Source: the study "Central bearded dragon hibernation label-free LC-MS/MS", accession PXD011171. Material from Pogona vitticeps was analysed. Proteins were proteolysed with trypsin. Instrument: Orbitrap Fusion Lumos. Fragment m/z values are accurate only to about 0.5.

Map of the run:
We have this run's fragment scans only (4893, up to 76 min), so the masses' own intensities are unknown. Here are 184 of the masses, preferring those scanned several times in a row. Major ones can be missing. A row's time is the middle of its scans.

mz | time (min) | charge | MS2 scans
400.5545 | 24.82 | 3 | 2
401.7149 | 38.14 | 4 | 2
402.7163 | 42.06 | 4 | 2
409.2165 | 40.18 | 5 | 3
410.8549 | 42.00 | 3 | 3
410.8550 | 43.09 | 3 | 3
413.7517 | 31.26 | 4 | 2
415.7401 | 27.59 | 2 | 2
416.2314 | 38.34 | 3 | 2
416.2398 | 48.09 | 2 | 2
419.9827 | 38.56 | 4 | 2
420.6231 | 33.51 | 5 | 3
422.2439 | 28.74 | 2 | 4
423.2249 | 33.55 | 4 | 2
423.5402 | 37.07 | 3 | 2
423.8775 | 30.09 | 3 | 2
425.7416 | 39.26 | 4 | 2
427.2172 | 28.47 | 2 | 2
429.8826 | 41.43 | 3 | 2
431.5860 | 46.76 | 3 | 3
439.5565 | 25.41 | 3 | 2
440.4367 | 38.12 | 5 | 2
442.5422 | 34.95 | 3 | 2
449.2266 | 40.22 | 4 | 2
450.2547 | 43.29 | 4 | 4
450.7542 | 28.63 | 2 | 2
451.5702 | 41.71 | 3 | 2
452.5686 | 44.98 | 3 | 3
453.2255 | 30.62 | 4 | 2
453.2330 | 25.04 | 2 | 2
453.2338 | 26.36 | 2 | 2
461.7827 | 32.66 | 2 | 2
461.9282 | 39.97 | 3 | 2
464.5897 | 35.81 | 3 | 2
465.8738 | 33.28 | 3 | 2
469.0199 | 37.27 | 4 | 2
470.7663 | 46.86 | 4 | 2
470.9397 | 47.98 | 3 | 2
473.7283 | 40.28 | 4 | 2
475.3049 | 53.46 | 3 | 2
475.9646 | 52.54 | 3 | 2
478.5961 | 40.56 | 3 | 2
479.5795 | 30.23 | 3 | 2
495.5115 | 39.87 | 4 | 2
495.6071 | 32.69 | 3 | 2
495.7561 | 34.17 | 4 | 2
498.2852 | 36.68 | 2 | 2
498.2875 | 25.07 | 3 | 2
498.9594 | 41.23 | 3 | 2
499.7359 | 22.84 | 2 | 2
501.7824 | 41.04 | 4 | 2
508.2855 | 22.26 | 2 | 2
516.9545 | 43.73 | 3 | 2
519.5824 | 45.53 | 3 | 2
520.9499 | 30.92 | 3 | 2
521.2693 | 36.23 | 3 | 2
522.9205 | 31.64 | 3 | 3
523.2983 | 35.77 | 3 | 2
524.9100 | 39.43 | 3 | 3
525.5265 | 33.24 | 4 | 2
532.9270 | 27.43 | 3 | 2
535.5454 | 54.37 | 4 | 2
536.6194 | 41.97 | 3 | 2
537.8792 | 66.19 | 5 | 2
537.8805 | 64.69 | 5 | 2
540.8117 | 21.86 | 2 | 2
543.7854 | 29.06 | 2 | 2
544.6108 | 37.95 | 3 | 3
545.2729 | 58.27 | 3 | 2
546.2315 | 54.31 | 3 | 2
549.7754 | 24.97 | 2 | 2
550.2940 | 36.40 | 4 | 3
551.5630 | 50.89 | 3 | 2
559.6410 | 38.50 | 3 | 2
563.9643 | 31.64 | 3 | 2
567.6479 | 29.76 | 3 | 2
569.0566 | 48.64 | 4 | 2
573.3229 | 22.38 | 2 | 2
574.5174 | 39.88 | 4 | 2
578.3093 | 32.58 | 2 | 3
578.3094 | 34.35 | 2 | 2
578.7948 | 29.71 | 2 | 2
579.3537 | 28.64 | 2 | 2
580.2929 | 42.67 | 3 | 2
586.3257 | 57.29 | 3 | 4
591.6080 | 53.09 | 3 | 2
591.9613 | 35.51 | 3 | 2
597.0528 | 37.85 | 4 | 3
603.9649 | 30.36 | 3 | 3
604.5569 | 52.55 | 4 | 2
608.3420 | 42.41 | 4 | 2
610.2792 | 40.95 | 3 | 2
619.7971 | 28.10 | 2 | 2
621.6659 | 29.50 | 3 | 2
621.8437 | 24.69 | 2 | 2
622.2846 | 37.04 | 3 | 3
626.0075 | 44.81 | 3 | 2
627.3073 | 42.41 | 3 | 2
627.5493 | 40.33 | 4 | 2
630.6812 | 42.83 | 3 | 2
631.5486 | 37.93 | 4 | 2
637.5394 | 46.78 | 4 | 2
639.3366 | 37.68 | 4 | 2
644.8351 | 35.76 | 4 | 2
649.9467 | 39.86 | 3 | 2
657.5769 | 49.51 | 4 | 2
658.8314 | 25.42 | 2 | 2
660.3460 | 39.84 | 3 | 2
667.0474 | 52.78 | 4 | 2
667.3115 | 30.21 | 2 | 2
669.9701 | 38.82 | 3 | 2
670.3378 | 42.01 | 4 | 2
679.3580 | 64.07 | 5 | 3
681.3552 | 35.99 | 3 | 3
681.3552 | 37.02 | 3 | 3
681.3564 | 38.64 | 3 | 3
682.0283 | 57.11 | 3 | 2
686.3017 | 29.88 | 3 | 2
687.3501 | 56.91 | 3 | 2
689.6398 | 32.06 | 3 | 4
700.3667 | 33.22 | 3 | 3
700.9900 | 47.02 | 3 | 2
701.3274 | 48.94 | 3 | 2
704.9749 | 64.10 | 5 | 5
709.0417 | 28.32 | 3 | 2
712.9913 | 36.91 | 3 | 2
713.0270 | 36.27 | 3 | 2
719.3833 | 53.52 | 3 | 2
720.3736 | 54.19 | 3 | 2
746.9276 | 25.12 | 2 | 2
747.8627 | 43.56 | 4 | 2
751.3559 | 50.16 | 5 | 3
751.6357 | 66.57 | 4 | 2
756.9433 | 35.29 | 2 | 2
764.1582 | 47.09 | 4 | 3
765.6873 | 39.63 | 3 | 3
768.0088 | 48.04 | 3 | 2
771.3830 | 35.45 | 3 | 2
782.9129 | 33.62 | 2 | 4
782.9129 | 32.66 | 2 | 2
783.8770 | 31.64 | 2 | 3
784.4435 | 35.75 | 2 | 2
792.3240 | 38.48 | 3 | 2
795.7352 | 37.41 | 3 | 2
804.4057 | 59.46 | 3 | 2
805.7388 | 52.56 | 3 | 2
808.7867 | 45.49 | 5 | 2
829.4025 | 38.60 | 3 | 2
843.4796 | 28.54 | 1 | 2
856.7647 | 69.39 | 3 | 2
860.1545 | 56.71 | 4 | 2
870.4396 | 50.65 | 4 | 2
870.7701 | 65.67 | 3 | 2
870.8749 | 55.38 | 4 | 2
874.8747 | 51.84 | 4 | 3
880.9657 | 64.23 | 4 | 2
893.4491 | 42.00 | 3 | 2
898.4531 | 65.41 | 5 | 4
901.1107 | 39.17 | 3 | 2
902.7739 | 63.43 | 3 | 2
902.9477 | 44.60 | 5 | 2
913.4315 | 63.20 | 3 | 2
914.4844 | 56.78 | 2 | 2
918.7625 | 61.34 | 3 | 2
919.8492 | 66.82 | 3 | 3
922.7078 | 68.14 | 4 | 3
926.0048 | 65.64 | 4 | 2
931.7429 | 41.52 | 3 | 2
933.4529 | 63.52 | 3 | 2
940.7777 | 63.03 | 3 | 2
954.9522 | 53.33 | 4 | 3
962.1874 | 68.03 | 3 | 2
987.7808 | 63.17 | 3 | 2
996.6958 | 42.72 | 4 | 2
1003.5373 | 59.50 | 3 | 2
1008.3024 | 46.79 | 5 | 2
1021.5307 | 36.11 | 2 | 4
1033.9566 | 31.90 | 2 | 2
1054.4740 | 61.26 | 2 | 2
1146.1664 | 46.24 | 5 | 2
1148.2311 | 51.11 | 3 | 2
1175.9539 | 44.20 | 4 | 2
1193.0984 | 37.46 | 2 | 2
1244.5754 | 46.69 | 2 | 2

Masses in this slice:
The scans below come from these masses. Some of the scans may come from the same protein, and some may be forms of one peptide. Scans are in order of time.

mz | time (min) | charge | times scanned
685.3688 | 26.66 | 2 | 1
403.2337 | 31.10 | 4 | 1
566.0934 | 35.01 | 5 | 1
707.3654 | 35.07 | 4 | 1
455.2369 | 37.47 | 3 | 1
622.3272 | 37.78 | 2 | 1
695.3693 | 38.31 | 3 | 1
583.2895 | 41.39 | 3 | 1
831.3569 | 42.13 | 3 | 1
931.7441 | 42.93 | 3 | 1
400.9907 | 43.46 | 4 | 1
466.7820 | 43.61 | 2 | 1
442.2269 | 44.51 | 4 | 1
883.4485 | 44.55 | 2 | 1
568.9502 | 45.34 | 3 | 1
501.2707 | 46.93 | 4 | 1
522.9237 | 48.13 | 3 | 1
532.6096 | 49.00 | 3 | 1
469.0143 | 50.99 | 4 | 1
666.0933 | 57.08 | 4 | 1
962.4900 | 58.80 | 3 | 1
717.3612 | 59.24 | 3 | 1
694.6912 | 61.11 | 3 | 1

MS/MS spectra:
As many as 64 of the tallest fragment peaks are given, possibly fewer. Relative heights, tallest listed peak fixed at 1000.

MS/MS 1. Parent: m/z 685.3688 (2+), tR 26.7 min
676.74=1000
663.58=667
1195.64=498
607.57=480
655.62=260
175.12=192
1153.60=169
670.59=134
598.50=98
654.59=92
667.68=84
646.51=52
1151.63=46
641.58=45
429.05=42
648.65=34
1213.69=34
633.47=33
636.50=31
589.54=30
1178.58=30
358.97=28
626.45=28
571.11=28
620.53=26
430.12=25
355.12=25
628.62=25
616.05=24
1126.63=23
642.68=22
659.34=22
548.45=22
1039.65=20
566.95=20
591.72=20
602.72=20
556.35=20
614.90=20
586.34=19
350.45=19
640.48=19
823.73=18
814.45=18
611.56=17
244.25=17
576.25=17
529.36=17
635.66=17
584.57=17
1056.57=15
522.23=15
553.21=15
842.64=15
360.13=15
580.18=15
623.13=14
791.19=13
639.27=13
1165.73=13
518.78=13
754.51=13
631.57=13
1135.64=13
Fragment annotation: 175.12 [y1], 607.57 [y11²⁺], 676.74 [precursor-H2O²⁺], 1039.65 [b10], 1126.63 [y10], 1178.58 [b11-NH3], 1195.64 [b11], 1213.69 [y11]
Peptide call: RSPTSSPTPQRR
Probability correct: 99%

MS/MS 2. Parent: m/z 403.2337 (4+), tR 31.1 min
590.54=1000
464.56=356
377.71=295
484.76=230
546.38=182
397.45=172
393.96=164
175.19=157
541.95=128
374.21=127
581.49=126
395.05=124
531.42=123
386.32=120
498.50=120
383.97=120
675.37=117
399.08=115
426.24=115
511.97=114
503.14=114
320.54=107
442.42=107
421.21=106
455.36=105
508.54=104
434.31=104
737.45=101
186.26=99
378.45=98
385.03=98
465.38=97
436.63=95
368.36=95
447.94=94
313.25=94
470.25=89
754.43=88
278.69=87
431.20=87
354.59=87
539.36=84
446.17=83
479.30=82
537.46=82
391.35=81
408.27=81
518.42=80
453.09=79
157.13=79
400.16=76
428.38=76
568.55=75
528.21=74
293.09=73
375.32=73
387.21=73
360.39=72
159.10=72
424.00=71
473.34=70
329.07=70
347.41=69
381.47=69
Fragment annotation: 157.13 [y1-H2O], 159.10 [b2], 175.19 [y1], 431.20 [b5], 434.31 [y7²⁺], 498.50 [y8²⁺], 528.21 [b6], 541.95 [y9²⁺], 590.54 [y10²⁺], 737.45 [y6-NH3], 754.43 [y6]
Peptide call: SASGKPSKIPTPQRR
Probability correct: 99%

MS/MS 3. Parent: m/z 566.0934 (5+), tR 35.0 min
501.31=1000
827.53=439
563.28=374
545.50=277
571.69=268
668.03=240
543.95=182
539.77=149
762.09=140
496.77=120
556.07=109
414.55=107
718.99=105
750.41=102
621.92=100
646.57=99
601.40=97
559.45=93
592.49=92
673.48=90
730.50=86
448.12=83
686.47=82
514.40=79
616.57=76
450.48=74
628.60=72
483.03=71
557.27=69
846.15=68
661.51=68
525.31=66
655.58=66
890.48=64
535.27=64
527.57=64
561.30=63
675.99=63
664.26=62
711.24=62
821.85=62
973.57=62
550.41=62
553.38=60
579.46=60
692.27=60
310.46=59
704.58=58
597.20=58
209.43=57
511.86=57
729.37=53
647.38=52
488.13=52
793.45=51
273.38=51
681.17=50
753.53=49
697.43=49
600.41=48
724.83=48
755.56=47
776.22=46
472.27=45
Fragment annotation: 414.55 [y8²⁺], 545.50 [y5], 579.46 [b5], 646.57 [y18³⁺], 661.51 [y13²⁺], 673.48 [y6], 718.99 [b20³⁺], 730.50 [y7], 750.41 [y21³⁺], 827.53 [y8], 846.15 [b15²⁺], 890.48 [b8]
Peptide call: HAQLESSHHPRQPGKPPDPGQPTLSK
Probability correct: 99%

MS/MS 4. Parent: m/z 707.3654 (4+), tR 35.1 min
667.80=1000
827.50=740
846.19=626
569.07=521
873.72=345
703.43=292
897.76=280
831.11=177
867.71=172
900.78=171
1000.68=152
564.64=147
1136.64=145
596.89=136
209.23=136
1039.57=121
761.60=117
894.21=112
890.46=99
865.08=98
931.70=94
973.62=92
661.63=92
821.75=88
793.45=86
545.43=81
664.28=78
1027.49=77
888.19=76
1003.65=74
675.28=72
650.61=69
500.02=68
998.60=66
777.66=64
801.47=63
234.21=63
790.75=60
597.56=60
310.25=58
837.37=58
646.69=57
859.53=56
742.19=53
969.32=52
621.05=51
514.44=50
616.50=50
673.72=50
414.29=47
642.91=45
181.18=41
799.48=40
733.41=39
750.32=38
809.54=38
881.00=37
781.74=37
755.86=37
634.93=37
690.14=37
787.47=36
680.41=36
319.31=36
Same neutral mass as scan 3, in a different charge state and at about the same time. Shared peaks include that scan's b8, b15²⁺, y5, y8, y8²⁺ and y13²⁺.
Fragment annotation: 181.18 [a2], 209.23 [b2], 234.21 [y2], 414.29 [y8²⁺], 514.44 [b9²⁺], 545.43 [y5], 564.64 [b15³⁺], 569.07 [y11²⁺], 596.89 [b16³⁺], 661.63 [y13²⁺], 667.80 [b18³⁺], 761.60 [b21³⁺], 793.45 [y22³⁺], 809.54 [y8-H2O], 827.50 [y8], 831.11 [y23³⁺], 846.19 [b15²⁺], 873.72 [y24³⁺], 890.46 [b8], 894.21 [b25³⁺ or b16²⁺], 900.78 [y17²⁺], 1000.68 [b18²⁺], 1027.49 [b9], 1039.57 [y10], 1136.64 [y11]
Peptide call: HAQLESSHHPRQPGKPPDPGQPTLSK
Probability correct: 99%

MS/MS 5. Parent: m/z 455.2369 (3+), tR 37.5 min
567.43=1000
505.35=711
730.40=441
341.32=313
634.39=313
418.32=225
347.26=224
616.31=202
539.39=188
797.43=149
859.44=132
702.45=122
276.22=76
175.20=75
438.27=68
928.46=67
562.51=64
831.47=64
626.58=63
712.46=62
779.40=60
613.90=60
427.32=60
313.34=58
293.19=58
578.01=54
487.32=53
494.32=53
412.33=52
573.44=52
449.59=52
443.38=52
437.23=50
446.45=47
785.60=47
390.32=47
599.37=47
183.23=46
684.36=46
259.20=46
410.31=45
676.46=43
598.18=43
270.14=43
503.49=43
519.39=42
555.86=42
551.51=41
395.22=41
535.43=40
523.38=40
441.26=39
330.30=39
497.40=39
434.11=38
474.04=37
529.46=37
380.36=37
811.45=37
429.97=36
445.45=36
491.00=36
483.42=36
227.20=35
Fragment annotation: 175.20 [y1], 259.20 [y2-NH3], 276.22 [y2], 313.34 [a3], 341.32 [b3], 347.26 [y3], 418.32 [y4], 438.27 [b4], 487.32 [y5-H2O], 505.35 [y5], 539.39 [a5 or y10-NH3²⁺], 567.43 [b5], 616.31 [y6-H2O], 634.39 [y6], 702.45 [a6], 712.46 [b6-H2O], 730.40 [b6], 797.43 [y7], 859.44 [b7], 928.46 [b8-H2O]
Peptide call: RLAPEYESAATR
Probability correct: 99%

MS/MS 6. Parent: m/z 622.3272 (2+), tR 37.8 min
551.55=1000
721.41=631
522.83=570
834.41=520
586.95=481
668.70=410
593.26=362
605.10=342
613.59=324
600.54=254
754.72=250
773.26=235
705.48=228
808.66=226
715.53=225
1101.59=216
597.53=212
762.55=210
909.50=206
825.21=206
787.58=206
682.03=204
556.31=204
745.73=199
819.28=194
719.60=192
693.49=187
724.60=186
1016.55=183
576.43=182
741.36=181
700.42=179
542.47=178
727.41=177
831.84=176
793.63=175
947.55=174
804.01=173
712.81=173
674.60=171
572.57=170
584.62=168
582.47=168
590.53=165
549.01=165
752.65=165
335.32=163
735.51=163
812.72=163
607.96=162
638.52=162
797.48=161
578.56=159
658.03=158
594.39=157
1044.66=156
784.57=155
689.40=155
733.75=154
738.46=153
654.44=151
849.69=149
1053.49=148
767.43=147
Fragment annotation: 522.83 [y8²⁺], 551.55 [y9²⁺], 586.95 [y10²⁺], 593.26 [y4], 594.39 [y4 isotope], 613.59 [precursor-H2O²⁺], 721.41 [y5], 762.55 [b8-H2O], 834.41 [y6], 909.50 [b9], 947.55 [y7], 1044.66 [y8], 1101.59 [y9]
Peptide call: AAGPLLKEEC[Carbamidomethyl]R
Probability correct: 99%

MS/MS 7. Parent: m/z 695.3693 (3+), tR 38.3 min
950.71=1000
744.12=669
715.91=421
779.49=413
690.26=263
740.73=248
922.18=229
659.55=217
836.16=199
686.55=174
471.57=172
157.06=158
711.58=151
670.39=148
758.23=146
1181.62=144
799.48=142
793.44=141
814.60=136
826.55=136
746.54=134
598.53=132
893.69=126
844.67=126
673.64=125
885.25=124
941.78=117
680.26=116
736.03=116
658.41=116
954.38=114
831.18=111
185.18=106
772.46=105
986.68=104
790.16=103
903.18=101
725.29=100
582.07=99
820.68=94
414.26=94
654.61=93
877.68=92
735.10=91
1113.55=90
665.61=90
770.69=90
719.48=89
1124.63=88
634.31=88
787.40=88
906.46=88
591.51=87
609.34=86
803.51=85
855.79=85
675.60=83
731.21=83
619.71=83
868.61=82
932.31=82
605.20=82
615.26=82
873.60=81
Fragment annotation: 157.06 [a2], 185.18 [b2], 414.26 [b5], 591.51 [y12²⁺], 615.26 [y19³⁺], 670.39 [b15²⁺], 744.12 [y15²⁺], 779.49 [y16²⁺], 836.16 [y17²⁺], 873.60 [y8], 893.69 [y18²⁺], 922.18 [y19²⁺], 950.71 [y20²⁺], 1124.63 [y11], 1181.62 [y12]
Peptide call: ALGGDLAPAHGPGPQPSASKQK
Probability correct: 99%

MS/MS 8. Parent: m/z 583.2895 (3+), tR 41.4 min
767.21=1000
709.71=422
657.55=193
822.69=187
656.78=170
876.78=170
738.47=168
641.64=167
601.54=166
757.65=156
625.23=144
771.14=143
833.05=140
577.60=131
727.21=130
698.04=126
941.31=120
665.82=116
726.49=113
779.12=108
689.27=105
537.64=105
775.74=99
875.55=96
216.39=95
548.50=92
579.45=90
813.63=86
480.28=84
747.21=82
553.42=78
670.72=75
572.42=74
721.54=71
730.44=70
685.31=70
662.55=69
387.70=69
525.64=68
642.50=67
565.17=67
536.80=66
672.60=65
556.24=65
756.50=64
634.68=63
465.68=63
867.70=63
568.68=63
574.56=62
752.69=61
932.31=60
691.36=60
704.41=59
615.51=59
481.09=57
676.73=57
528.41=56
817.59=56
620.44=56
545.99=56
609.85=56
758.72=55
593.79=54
Fragment annotation: 480.28 [y10²⁺], 536.80 [y11²⁺], 577.60 [precursor-H2O³⁺], 601.54 [y12²⁺], 665.82 [y13²⁺], 709.71 [y14²⁺ or b15²⁺], 767.21 [y15²⁺]
Peptide call: SQDSEEISVTGGGGLRR
Probability correct: 99%

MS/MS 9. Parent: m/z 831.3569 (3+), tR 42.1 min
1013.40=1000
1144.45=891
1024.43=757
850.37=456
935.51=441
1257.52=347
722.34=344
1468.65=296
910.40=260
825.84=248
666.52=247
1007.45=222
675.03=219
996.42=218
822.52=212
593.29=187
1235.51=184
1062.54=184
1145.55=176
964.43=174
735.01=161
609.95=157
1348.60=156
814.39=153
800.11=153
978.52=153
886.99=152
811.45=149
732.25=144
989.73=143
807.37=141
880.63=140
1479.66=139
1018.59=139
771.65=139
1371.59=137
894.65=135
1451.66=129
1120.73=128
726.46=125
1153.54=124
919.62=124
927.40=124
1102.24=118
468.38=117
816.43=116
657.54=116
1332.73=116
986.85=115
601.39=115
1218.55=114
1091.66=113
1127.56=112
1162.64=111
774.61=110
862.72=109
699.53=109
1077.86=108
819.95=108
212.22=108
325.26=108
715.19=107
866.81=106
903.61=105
Fragment annotation: 593.29 [y4], 675.03 [b12²⁺], 722.34 [y5], 735.01 [y11²⁺], 850.37 [y6], 910.40 [b8], 935.51 [y15²⁺], 996.42 [y7-NH3 or a9], 1007.45 [b9-NH3], 1013.40 [y7], 1024.43 [b9], 1144.45 [y8], 1145.55 [y8 isotope], 1218.55 [b11-NH3], 1235.51 [b11], 1257.52 [y9], 1348.60 [b12], 1371.59 [y10], 1468.65 [y11], 1479.66 [b13]
Peptide call: YRTSNSSNNPNLMYQEEC[Carbamidomethyl]ER
Probability correct: 99%

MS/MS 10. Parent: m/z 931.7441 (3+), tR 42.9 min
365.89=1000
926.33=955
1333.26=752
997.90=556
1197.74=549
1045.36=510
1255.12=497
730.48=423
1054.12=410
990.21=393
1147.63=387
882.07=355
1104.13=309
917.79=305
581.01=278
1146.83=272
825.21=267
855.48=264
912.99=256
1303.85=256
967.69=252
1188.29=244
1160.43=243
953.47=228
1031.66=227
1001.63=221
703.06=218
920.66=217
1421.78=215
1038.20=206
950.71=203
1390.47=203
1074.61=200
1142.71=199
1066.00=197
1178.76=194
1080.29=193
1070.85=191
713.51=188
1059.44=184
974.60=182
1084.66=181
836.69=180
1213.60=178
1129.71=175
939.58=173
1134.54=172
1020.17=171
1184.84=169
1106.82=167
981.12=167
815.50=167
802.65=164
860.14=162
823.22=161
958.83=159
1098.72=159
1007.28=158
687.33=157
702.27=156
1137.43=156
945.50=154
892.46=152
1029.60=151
Fragment annotation: 365.89 [y6²⁺], 581.01 [y9²⁺], 713.51 [y6-NH3], 730.48 [y6], 815.50 [b8 or y13-H2O²⁺], 882.07 [y14²⁺ or b16²⁺], 939.58 [y15²⁺], 990.21 [y16²⁺], 1031.66 [y8 or b10], 1054.12 [y17²⁺], 1142.71 [y9-H2O], 1197.74 [y20²⁺], 1255.12 [y21²⁺], 1333.26 [y23²⁺]
Peptide call: KGVDTSVQTDDEDQDEWDPTNRSR
Probability correct: 99%

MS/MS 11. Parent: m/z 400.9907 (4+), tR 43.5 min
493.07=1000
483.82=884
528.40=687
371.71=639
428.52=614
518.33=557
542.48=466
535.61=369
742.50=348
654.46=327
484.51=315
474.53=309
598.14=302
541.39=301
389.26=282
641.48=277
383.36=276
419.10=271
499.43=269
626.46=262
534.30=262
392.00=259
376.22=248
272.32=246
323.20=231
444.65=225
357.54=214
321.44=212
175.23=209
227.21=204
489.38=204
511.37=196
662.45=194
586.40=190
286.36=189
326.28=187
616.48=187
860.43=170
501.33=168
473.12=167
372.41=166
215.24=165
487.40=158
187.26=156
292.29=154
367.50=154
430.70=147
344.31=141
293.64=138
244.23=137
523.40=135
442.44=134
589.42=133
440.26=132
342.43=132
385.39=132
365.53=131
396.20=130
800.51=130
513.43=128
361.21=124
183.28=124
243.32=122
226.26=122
Fragment annotation: 175.23 [y1], 272.32 [y2], 292.29 [b2], 321.44 [y5²⁺], 371.71 [y6²⁺], 389.26 [b3], 428.52 [y7²⁺], 493.07 [y8²⁺], 511.37 [y4-NH3], 518.33 [b4], 528.40 [y4], 542.48 [y9²⁺], 641.48 [y5], 742.50 [y6]
Peptide call: KYPEVELTIKKPR
Probability correct: 99%

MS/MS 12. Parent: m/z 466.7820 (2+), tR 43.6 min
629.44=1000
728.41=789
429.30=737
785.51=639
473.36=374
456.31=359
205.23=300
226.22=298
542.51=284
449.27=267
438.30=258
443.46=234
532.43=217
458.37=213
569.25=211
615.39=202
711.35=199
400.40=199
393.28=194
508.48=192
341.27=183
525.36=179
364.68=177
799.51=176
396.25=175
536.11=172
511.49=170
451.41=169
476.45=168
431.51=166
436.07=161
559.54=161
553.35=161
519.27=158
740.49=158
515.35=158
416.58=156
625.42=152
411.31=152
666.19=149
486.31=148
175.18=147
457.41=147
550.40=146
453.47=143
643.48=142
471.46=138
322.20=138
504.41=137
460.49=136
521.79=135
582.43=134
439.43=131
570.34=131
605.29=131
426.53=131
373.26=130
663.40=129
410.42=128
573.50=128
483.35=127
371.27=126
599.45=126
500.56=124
Fragment annotation: 205.23 [b2], 373.26 [b4-H2O], 429.30 [y4], 486.31 [b5-H2O], 504.41 [b5], 542.51 [y5], 629.44 [y6], 728.41 [y7], 785.51 [y8]
Peptide call: FGVSLPKGK
Probability correct: 99%

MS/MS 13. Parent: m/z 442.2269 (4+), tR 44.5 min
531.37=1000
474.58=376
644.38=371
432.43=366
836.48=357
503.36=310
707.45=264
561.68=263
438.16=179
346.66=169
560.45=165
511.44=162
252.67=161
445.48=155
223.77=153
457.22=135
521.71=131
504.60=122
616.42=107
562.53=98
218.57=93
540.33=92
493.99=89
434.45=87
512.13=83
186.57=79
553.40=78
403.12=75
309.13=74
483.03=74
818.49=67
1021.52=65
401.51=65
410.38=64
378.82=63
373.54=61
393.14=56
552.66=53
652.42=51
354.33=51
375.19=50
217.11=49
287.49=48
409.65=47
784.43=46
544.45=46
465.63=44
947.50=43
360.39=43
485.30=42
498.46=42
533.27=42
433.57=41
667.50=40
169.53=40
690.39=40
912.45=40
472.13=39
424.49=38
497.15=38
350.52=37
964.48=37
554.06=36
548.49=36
Fragment annotation: 432.43 [b3], 433.57 [b3 isotope], 438.16 [precursor-H2O⁴⁺], 445.48 [y4], 483.03 [y8²⁺], 511.44 [y9²⁺], 521.71 [b9-H2O²⁺ or b9-NH3²⁺], 531.37 [b4], 560.45 [y5], 561.68 [y10²⁺], 616.42 [a5], 644.38 [b5], 707.45 [y6], 836.48 [y7], 964.48 [y8], 1021.52 [y9]
Peptide call: C[Carbamidomethyl]RDVLTGQEFDVKAK
Probability correct: 99%

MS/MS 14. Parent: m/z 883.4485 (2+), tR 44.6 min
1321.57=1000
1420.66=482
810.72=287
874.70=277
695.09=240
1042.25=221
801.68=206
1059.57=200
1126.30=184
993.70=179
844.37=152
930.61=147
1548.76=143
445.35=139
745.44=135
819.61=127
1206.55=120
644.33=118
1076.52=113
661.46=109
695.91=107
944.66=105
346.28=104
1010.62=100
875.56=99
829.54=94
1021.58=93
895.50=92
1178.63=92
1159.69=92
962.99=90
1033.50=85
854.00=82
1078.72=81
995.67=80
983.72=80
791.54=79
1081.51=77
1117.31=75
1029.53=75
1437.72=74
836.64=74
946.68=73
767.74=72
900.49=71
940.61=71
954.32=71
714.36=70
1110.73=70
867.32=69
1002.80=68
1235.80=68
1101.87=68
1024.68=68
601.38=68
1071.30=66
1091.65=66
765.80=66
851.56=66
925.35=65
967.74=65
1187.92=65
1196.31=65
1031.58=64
The same neutral mass as scan 13, at another charge and at about the same time. Recurring here: that scan's b5, y4 and y9.
Fragment annotation: 346.28 [y3], 445.35 [y4], 644.33 [b5], 661.46 [b11²⁺], 745.44 [b6], 874.70 [precursor-H2O²⁺], 930.61 [b8], 1021.58 [y9], 1031.58 [a9], 1059.57 [b9], 1178.63 [a10], 1206.55 [b10], 1235.80 [y11], 1321.57 [b11], 1420.66 [b12], 1548.76 [b13]
Peptide call: C[Carbamidomethyl]RDVLTGQEFDVKAK
Probability correct: 99%

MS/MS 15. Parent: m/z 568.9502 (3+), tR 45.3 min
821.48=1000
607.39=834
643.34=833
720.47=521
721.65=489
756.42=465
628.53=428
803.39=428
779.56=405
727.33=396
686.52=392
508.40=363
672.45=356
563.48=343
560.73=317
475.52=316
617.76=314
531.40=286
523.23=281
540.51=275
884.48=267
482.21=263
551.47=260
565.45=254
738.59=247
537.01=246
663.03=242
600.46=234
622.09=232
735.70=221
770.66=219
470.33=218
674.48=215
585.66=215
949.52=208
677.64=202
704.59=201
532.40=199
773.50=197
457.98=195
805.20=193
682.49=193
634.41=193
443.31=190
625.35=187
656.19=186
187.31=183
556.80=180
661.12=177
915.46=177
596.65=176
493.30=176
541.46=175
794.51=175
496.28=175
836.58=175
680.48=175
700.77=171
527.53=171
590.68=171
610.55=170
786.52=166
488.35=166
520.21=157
Fragment annotation: 475.52 [y8²⁺], 493.30 [b9²⁺], 508.40 [y4], 607.39 [y5], 617.76 [y11²⁺], 625.35 [b6-H2O], 643.34 [b6], 686.52 [y12²⁺], 720.47 [y6], 756.42 [b7], 779.56 [y14²⁺], 821.48 [y7], 884.48 [b8], 949.52 [y8]
Peptide call: FDAHGDIKTIVC[Carbamidomethyl]NSK
Probability correct: 99%

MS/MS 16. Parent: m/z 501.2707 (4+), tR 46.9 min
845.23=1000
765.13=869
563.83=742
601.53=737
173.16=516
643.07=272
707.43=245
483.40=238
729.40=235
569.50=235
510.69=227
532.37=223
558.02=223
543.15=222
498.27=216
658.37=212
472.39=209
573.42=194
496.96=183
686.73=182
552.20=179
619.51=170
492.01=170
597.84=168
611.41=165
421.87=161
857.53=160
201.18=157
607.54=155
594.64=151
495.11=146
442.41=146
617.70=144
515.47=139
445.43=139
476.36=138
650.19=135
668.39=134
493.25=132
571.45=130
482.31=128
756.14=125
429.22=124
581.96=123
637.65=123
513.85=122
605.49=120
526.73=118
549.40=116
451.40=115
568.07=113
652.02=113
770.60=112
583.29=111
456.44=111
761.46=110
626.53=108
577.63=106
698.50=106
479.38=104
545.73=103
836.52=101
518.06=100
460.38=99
Fragment annotation: 173.16 [a2], 201.18 [b2], 472.39 [y4], 496.96 [precursor-H2O⁴⁺], 543.15 [y10²⁺], 563.83 [y15³⁺], 573.42 [y5 or b10²⁺], 601.53 [y16³⁺], 607.54 [y11²⁺], 637.65 [b11²⁺], 643.07 [y12²⁺], 707.43 [y13²⁺], 729.40 [y7], 765.13 [y14²⁺], 845.23 [y15²⁺], 857.53 [y8]
Peptide call: SIIC[Carbamidomethyl]DEAEVKKGVTLSPR
Probability correct: 99%

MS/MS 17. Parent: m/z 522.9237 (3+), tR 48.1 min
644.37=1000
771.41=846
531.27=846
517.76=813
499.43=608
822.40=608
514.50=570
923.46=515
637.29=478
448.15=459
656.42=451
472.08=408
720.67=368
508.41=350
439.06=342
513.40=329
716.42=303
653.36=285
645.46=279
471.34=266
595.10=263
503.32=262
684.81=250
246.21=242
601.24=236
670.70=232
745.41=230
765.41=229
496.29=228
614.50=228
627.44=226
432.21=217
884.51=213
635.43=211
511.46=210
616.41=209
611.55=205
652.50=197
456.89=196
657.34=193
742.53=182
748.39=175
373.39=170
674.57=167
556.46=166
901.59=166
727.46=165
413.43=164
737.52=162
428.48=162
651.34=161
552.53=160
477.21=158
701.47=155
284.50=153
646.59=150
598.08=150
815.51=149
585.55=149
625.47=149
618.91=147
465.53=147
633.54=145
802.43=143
Compared with scan 13, the neutral mass is about 199.13 Da lighter. Recurring here: that scan's b3, b4 and b5. Shifted by that mass: that scan's y4 to 246.21 (y2 here), y6 to 508.41 (y4 here), y7 to 637.29 (y5 here), y8 to 765.41 (y6 here), y9 to 822.40 (y7 here).
Fragment annotation: 246.21 [y2], 373.39 [b6²⁺], 432.21 [b3], 456.89 [b8-H2O²⁺], 508.41 [y4], 531.27 [b4], 637.29 [y5], 644.37 [b5], 645.46 [b5 isotope], 652.50 [b11-H2O²⁺], 745.41 [b6], 748.39 [y6-NH3], 765.41 [y6], 802.43 [b7], 822.40 [y7], 923.46 [y8]
Peptide call: C[Carbamidomethyl]RDVLTGQEFDVK
Probability correct: 99%

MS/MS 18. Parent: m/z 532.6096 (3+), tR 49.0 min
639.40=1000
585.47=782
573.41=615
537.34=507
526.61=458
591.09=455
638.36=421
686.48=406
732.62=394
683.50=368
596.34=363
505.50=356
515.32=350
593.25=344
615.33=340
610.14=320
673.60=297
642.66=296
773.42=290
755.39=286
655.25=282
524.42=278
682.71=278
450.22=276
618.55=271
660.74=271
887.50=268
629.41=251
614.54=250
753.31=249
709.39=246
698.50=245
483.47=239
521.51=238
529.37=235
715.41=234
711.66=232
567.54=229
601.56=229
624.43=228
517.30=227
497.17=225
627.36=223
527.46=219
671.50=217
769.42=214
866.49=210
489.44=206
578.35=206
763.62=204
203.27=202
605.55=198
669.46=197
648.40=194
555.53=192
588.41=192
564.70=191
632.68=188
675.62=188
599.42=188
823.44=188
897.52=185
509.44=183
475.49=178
Fragment annotation: 450.22 [y4], 526.61 [precursor-H2O³⁺], 537.34 [y5], 573.41 [b5], 638.36 [y6], 686.48 [b6], 709.39 [y7], 711.66 [b14²⁺ or y14-H2O²⁺], 773.42 [b7], 823.44 [y8], 887.50 [b8]
Peptide call: RTLSDISNATSAFGR
Probability correct: 99%

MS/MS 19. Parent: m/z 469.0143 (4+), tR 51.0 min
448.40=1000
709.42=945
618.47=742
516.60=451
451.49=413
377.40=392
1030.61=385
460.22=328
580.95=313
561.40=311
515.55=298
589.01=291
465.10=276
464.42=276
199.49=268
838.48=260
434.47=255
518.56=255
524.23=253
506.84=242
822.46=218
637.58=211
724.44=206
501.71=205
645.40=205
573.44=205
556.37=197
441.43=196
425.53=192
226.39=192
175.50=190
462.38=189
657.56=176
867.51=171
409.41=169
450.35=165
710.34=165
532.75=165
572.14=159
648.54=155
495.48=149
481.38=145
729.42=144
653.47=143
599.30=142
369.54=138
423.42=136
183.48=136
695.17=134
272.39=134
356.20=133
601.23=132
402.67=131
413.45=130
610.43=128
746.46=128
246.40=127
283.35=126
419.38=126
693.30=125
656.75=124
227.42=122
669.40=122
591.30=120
Fragment annotation: 246.40 [y2], 377.40 [y3], 425.53 [b8-H2O²⁺], 434.47 [b8²⁺], 448.40 [y4], 556.37 [b5], 561.40 [y5], 618.47 [y6], 653.47 [b6], 695.17 [y13²⁺], 746.46 [y7], 867.51 [b8], 1030.61 [b9]
Peptide call: DKKLAPITYPQGLAMAR
Probability correct: 99%

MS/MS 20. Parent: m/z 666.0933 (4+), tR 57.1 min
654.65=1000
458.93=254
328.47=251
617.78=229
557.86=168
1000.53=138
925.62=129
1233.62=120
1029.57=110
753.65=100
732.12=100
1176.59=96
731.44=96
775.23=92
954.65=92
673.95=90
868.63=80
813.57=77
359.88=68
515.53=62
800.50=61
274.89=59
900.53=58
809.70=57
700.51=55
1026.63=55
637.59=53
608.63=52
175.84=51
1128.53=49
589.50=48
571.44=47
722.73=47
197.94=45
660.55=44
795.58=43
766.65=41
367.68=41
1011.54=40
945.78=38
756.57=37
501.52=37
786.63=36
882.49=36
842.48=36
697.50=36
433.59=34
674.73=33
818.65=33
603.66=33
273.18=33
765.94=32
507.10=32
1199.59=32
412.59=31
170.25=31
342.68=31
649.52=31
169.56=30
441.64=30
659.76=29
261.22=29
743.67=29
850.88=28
Fragment annotation: 571.44 [b5], 617.78 [b11²⁺], 654.65 [y6], 673.95 [b12²⁺], 700.51 [b6], 731.44 [b13²⁺], 753.65 [y7], 775.23 [b14²⁺], 795.58 [b7-H2O], 813.57 [b7], 818.65 [b15²⁺], 868.63 [y8], 882.49 [b8-H2O], 900.53 [b8], 925.62 [y9], 1011.54 [b9-H2O], 1026.63 [y10], 1029.57 [b9], 1176.59 [b10], 1233.62 [b11]
Peptide call: KTFGHELSEFGLDSSTGDVPVVAIR
Probability correct: 99%

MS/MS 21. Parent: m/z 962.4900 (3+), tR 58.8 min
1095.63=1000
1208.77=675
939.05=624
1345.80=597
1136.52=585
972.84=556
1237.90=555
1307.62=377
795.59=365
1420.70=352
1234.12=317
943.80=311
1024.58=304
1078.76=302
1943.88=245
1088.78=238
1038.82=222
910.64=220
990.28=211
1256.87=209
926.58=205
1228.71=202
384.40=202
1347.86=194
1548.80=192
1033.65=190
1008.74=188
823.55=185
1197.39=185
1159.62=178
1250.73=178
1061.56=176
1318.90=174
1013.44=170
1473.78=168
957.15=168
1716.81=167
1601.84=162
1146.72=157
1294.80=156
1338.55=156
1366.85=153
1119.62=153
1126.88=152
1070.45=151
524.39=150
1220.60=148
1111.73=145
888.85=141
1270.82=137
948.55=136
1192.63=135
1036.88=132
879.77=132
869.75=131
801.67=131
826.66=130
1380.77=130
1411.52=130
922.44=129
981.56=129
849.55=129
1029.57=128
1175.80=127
Fragment annotation: 524.39 [y4], 795.59 [y7], 801.67 [y14²⁺], 910.64 [y8], 943.80 [y27³⁺ or y17²⁺], 972.84 [y18²⁺], 981.56 [b11-H2O], 1024.58 [y9], 1078.76 [y20²⁺], 1095.63 [y10], 1126.88 [y21-H2O²⁺], 1208.77 [y11], 1228.71 [y23-H2O²⁺], 1237.90 [y23²⁺], 1345.80 [y12], 1473.78 [y13], 1601.84 [y14], 1716.81 [y15]
Peptide call: GPSGLGFNIVGGIDQQHIANDTGIYVSR
Probability correct: 99%

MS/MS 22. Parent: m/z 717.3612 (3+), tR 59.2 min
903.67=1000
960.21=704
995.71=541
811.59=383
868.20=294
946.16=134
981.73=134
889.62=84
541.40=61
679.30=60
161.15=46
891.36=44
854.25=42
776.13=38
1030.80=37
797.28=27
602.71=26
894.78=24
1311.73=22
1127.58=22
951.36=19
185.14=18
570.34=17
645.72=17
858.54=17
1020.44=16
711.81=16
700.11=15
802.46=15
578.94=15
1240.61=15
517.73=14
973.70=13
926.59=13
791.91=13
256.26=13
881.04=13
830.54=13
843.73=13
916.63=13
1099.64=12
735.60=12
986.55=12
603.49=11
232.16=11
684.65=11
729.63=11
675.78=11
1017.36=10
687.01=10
Fragment annotation: 161.15 [y2], 541.40 [b13³⁺], 602.71 [b15³⁺], 679.30 [b5], 811.59 [b13²⁺], 868.20 [b14²⁺], 891.36 [b7], 903.67 [b15²⁺], 960.21 [b16²⁺], 995.71 [b17²⁺]
Peptide call: FMERDPDELRFNAIALAAA
Probability correct: 99%

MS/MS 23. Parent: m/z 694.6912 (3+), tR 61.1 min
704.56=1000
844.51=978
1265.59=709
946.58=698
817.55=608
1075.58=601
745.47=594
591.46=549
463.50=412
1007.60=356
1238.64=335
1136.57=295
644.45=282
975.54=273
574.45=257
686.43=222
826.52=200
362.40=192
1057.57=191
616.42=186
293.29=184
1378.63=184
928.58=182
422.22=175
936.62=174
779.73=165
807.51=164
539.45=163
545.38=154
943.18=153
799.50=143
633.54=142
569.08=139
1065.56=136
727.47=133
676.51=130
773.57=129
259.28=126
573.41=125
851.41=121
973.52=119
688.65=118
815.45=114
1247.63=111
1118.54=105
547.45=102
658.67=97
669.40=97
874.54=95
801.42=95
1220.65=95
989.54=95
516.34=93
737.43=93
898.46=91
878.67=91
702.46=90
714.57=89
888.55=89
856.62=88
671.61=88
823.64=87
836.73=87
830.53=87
Fragment annotation: 362.40 [y3], 463.50 [y4], 569.08 [b10²⁺], 591.46 [y5], 616.42 [b6], 633.54 [b11²⁺], 669.40 [y11²⁺], 686.43 [y6-H2O], 704.56 [y6], 727.47 [b7-H2O], 737.43 [b13-H2O²⁺], 745.47 [b7], 799.50 [y7-H2O], 817.55 [y7], 826.52 [b8-H2O], 844.51 [b8], 928.58 [y8-H2O], 946.58 [y8], 1007.60 [b9], 1057.57 [y9-H2O], 1075.58 [y9], 1136.57 [b10], 1220.65 [y10-H2O], 1238.64 [y10], 1247.63 [b11-H2O], 1265.59 [b11], 1378.63 [b12]
Peptide call: SLKSAEEVYEEILQTSQK
Probability correct: 99%

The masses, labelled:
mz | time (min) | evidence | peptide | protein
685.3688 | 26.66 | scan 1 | RSPTSSPTPQRR | DNM1
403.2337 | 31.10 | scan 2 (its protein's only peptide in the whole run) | SASGKPSKIPTPQRR | DST (rests on one peptide)
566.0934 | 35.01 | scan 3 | HAQLESSHHPRQPGKPPDPGQPTLSK | PCLO
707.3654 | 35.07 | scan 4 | HAQLESSHHPRQPGKPPDPGQPTLSK | PCLO
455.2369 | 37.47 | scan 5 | RLAPEYESAATR | PDIA3
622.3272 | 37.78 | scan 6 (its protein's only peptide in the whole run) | AAGPLLKEEC[Carbamidomethyl]R | MACROD1 (rests on one peptide)
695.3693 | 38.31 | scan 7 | ALGGDLAPAHGPGPQPSASKQK | PCLO
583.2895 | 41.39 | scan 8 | SQDSEEISVTGGGGLRR | PCLO
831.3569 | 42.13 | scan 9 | YRTSNSSNNPNLMYQEEC[Carbamidomethyl]ER | DDX17
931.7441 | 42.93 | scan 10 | KGVDTSVQTDDEDQDEWDPTNRSR | PCLO
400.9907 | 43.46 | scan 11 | KYPEVELTIKKPR | AHNAK2
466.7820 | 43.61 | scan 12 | FGVSLPKGK | AHNAK2
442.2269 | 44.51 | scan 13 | C[Carbamidomethyl]RDVLTGQEFDVKAK | GPD2
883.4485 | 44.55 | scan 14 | C[Carbamidomethyl]RDVLTGQEFDVKAK | GPD2
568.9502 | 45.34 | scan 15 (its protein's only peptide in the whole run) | FDAHGDIKTIVC[Carbamidomethyl]NSK | LGALS1 (rests on one peptide)
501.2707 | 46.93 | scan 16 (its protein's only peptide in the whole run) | SIIC[Carbamidomethyl]DEAEVKKGVTLSPR | EIF2B5 (rests on one peptide)
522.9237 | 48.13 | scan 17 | C[Carbamidomethyl]RDVLTGQEFDVK | GPD2
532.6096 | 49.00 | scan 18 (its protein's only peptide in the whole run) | RTLSDISNATSAFGR | CBL (rests on one peptide)
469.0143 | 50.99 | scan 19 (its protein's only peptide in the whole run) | DKKLAPITYPQGLAMAR | RAC3 (rests on one peptide)
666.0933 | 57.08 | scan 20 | KTFGHELSEFGLDSSTGDVPVVAIR | PDIA3
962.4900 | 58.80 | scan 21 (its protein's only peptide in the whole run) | GPSGLGFNIVGGIDQQHIANDTGIYVSR | SYNJ2BP (rests on one peptide)
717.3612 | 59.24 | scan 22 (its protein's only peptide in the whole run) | FMERDPDELRFNAIALAAA | UCHL3 (rests on one peptide)
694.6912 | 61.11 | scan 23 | SLKSAEEVYEEILQTSQK | PCLO

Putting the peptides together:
- Scans 3, 4, 7, 8, 10 and 23: 5 peptides of Protein piccolo isoform X3 (PCLO, A0ABM5GGW9). These scans cover residues 94-119, 513-534, 1731-1747, 2012-2029 and 3553-3576 of its 5299 residues.
- Scans 5 and 20: 2 peptides of Protein disulfide-isomerase (PDIA3, A0A6J0TDZ9). These scans cover residues 206-217 and 448-472 of its 651 residues.
- Scans 11 and 12: 2 peptides of Protein AHNAK2 isoform X1 (AHNAK2, A0ABM5FBR1). These scans cover residues 378-390 and 614-622 of its 6697 residues.
- Scans 13, 14 and 17: 2 peptides of Glycerol-3-phosphate dehydrogenase (GPD2, A0A6J0UFA7). These scans cover residues 270-284 of its 727 residues.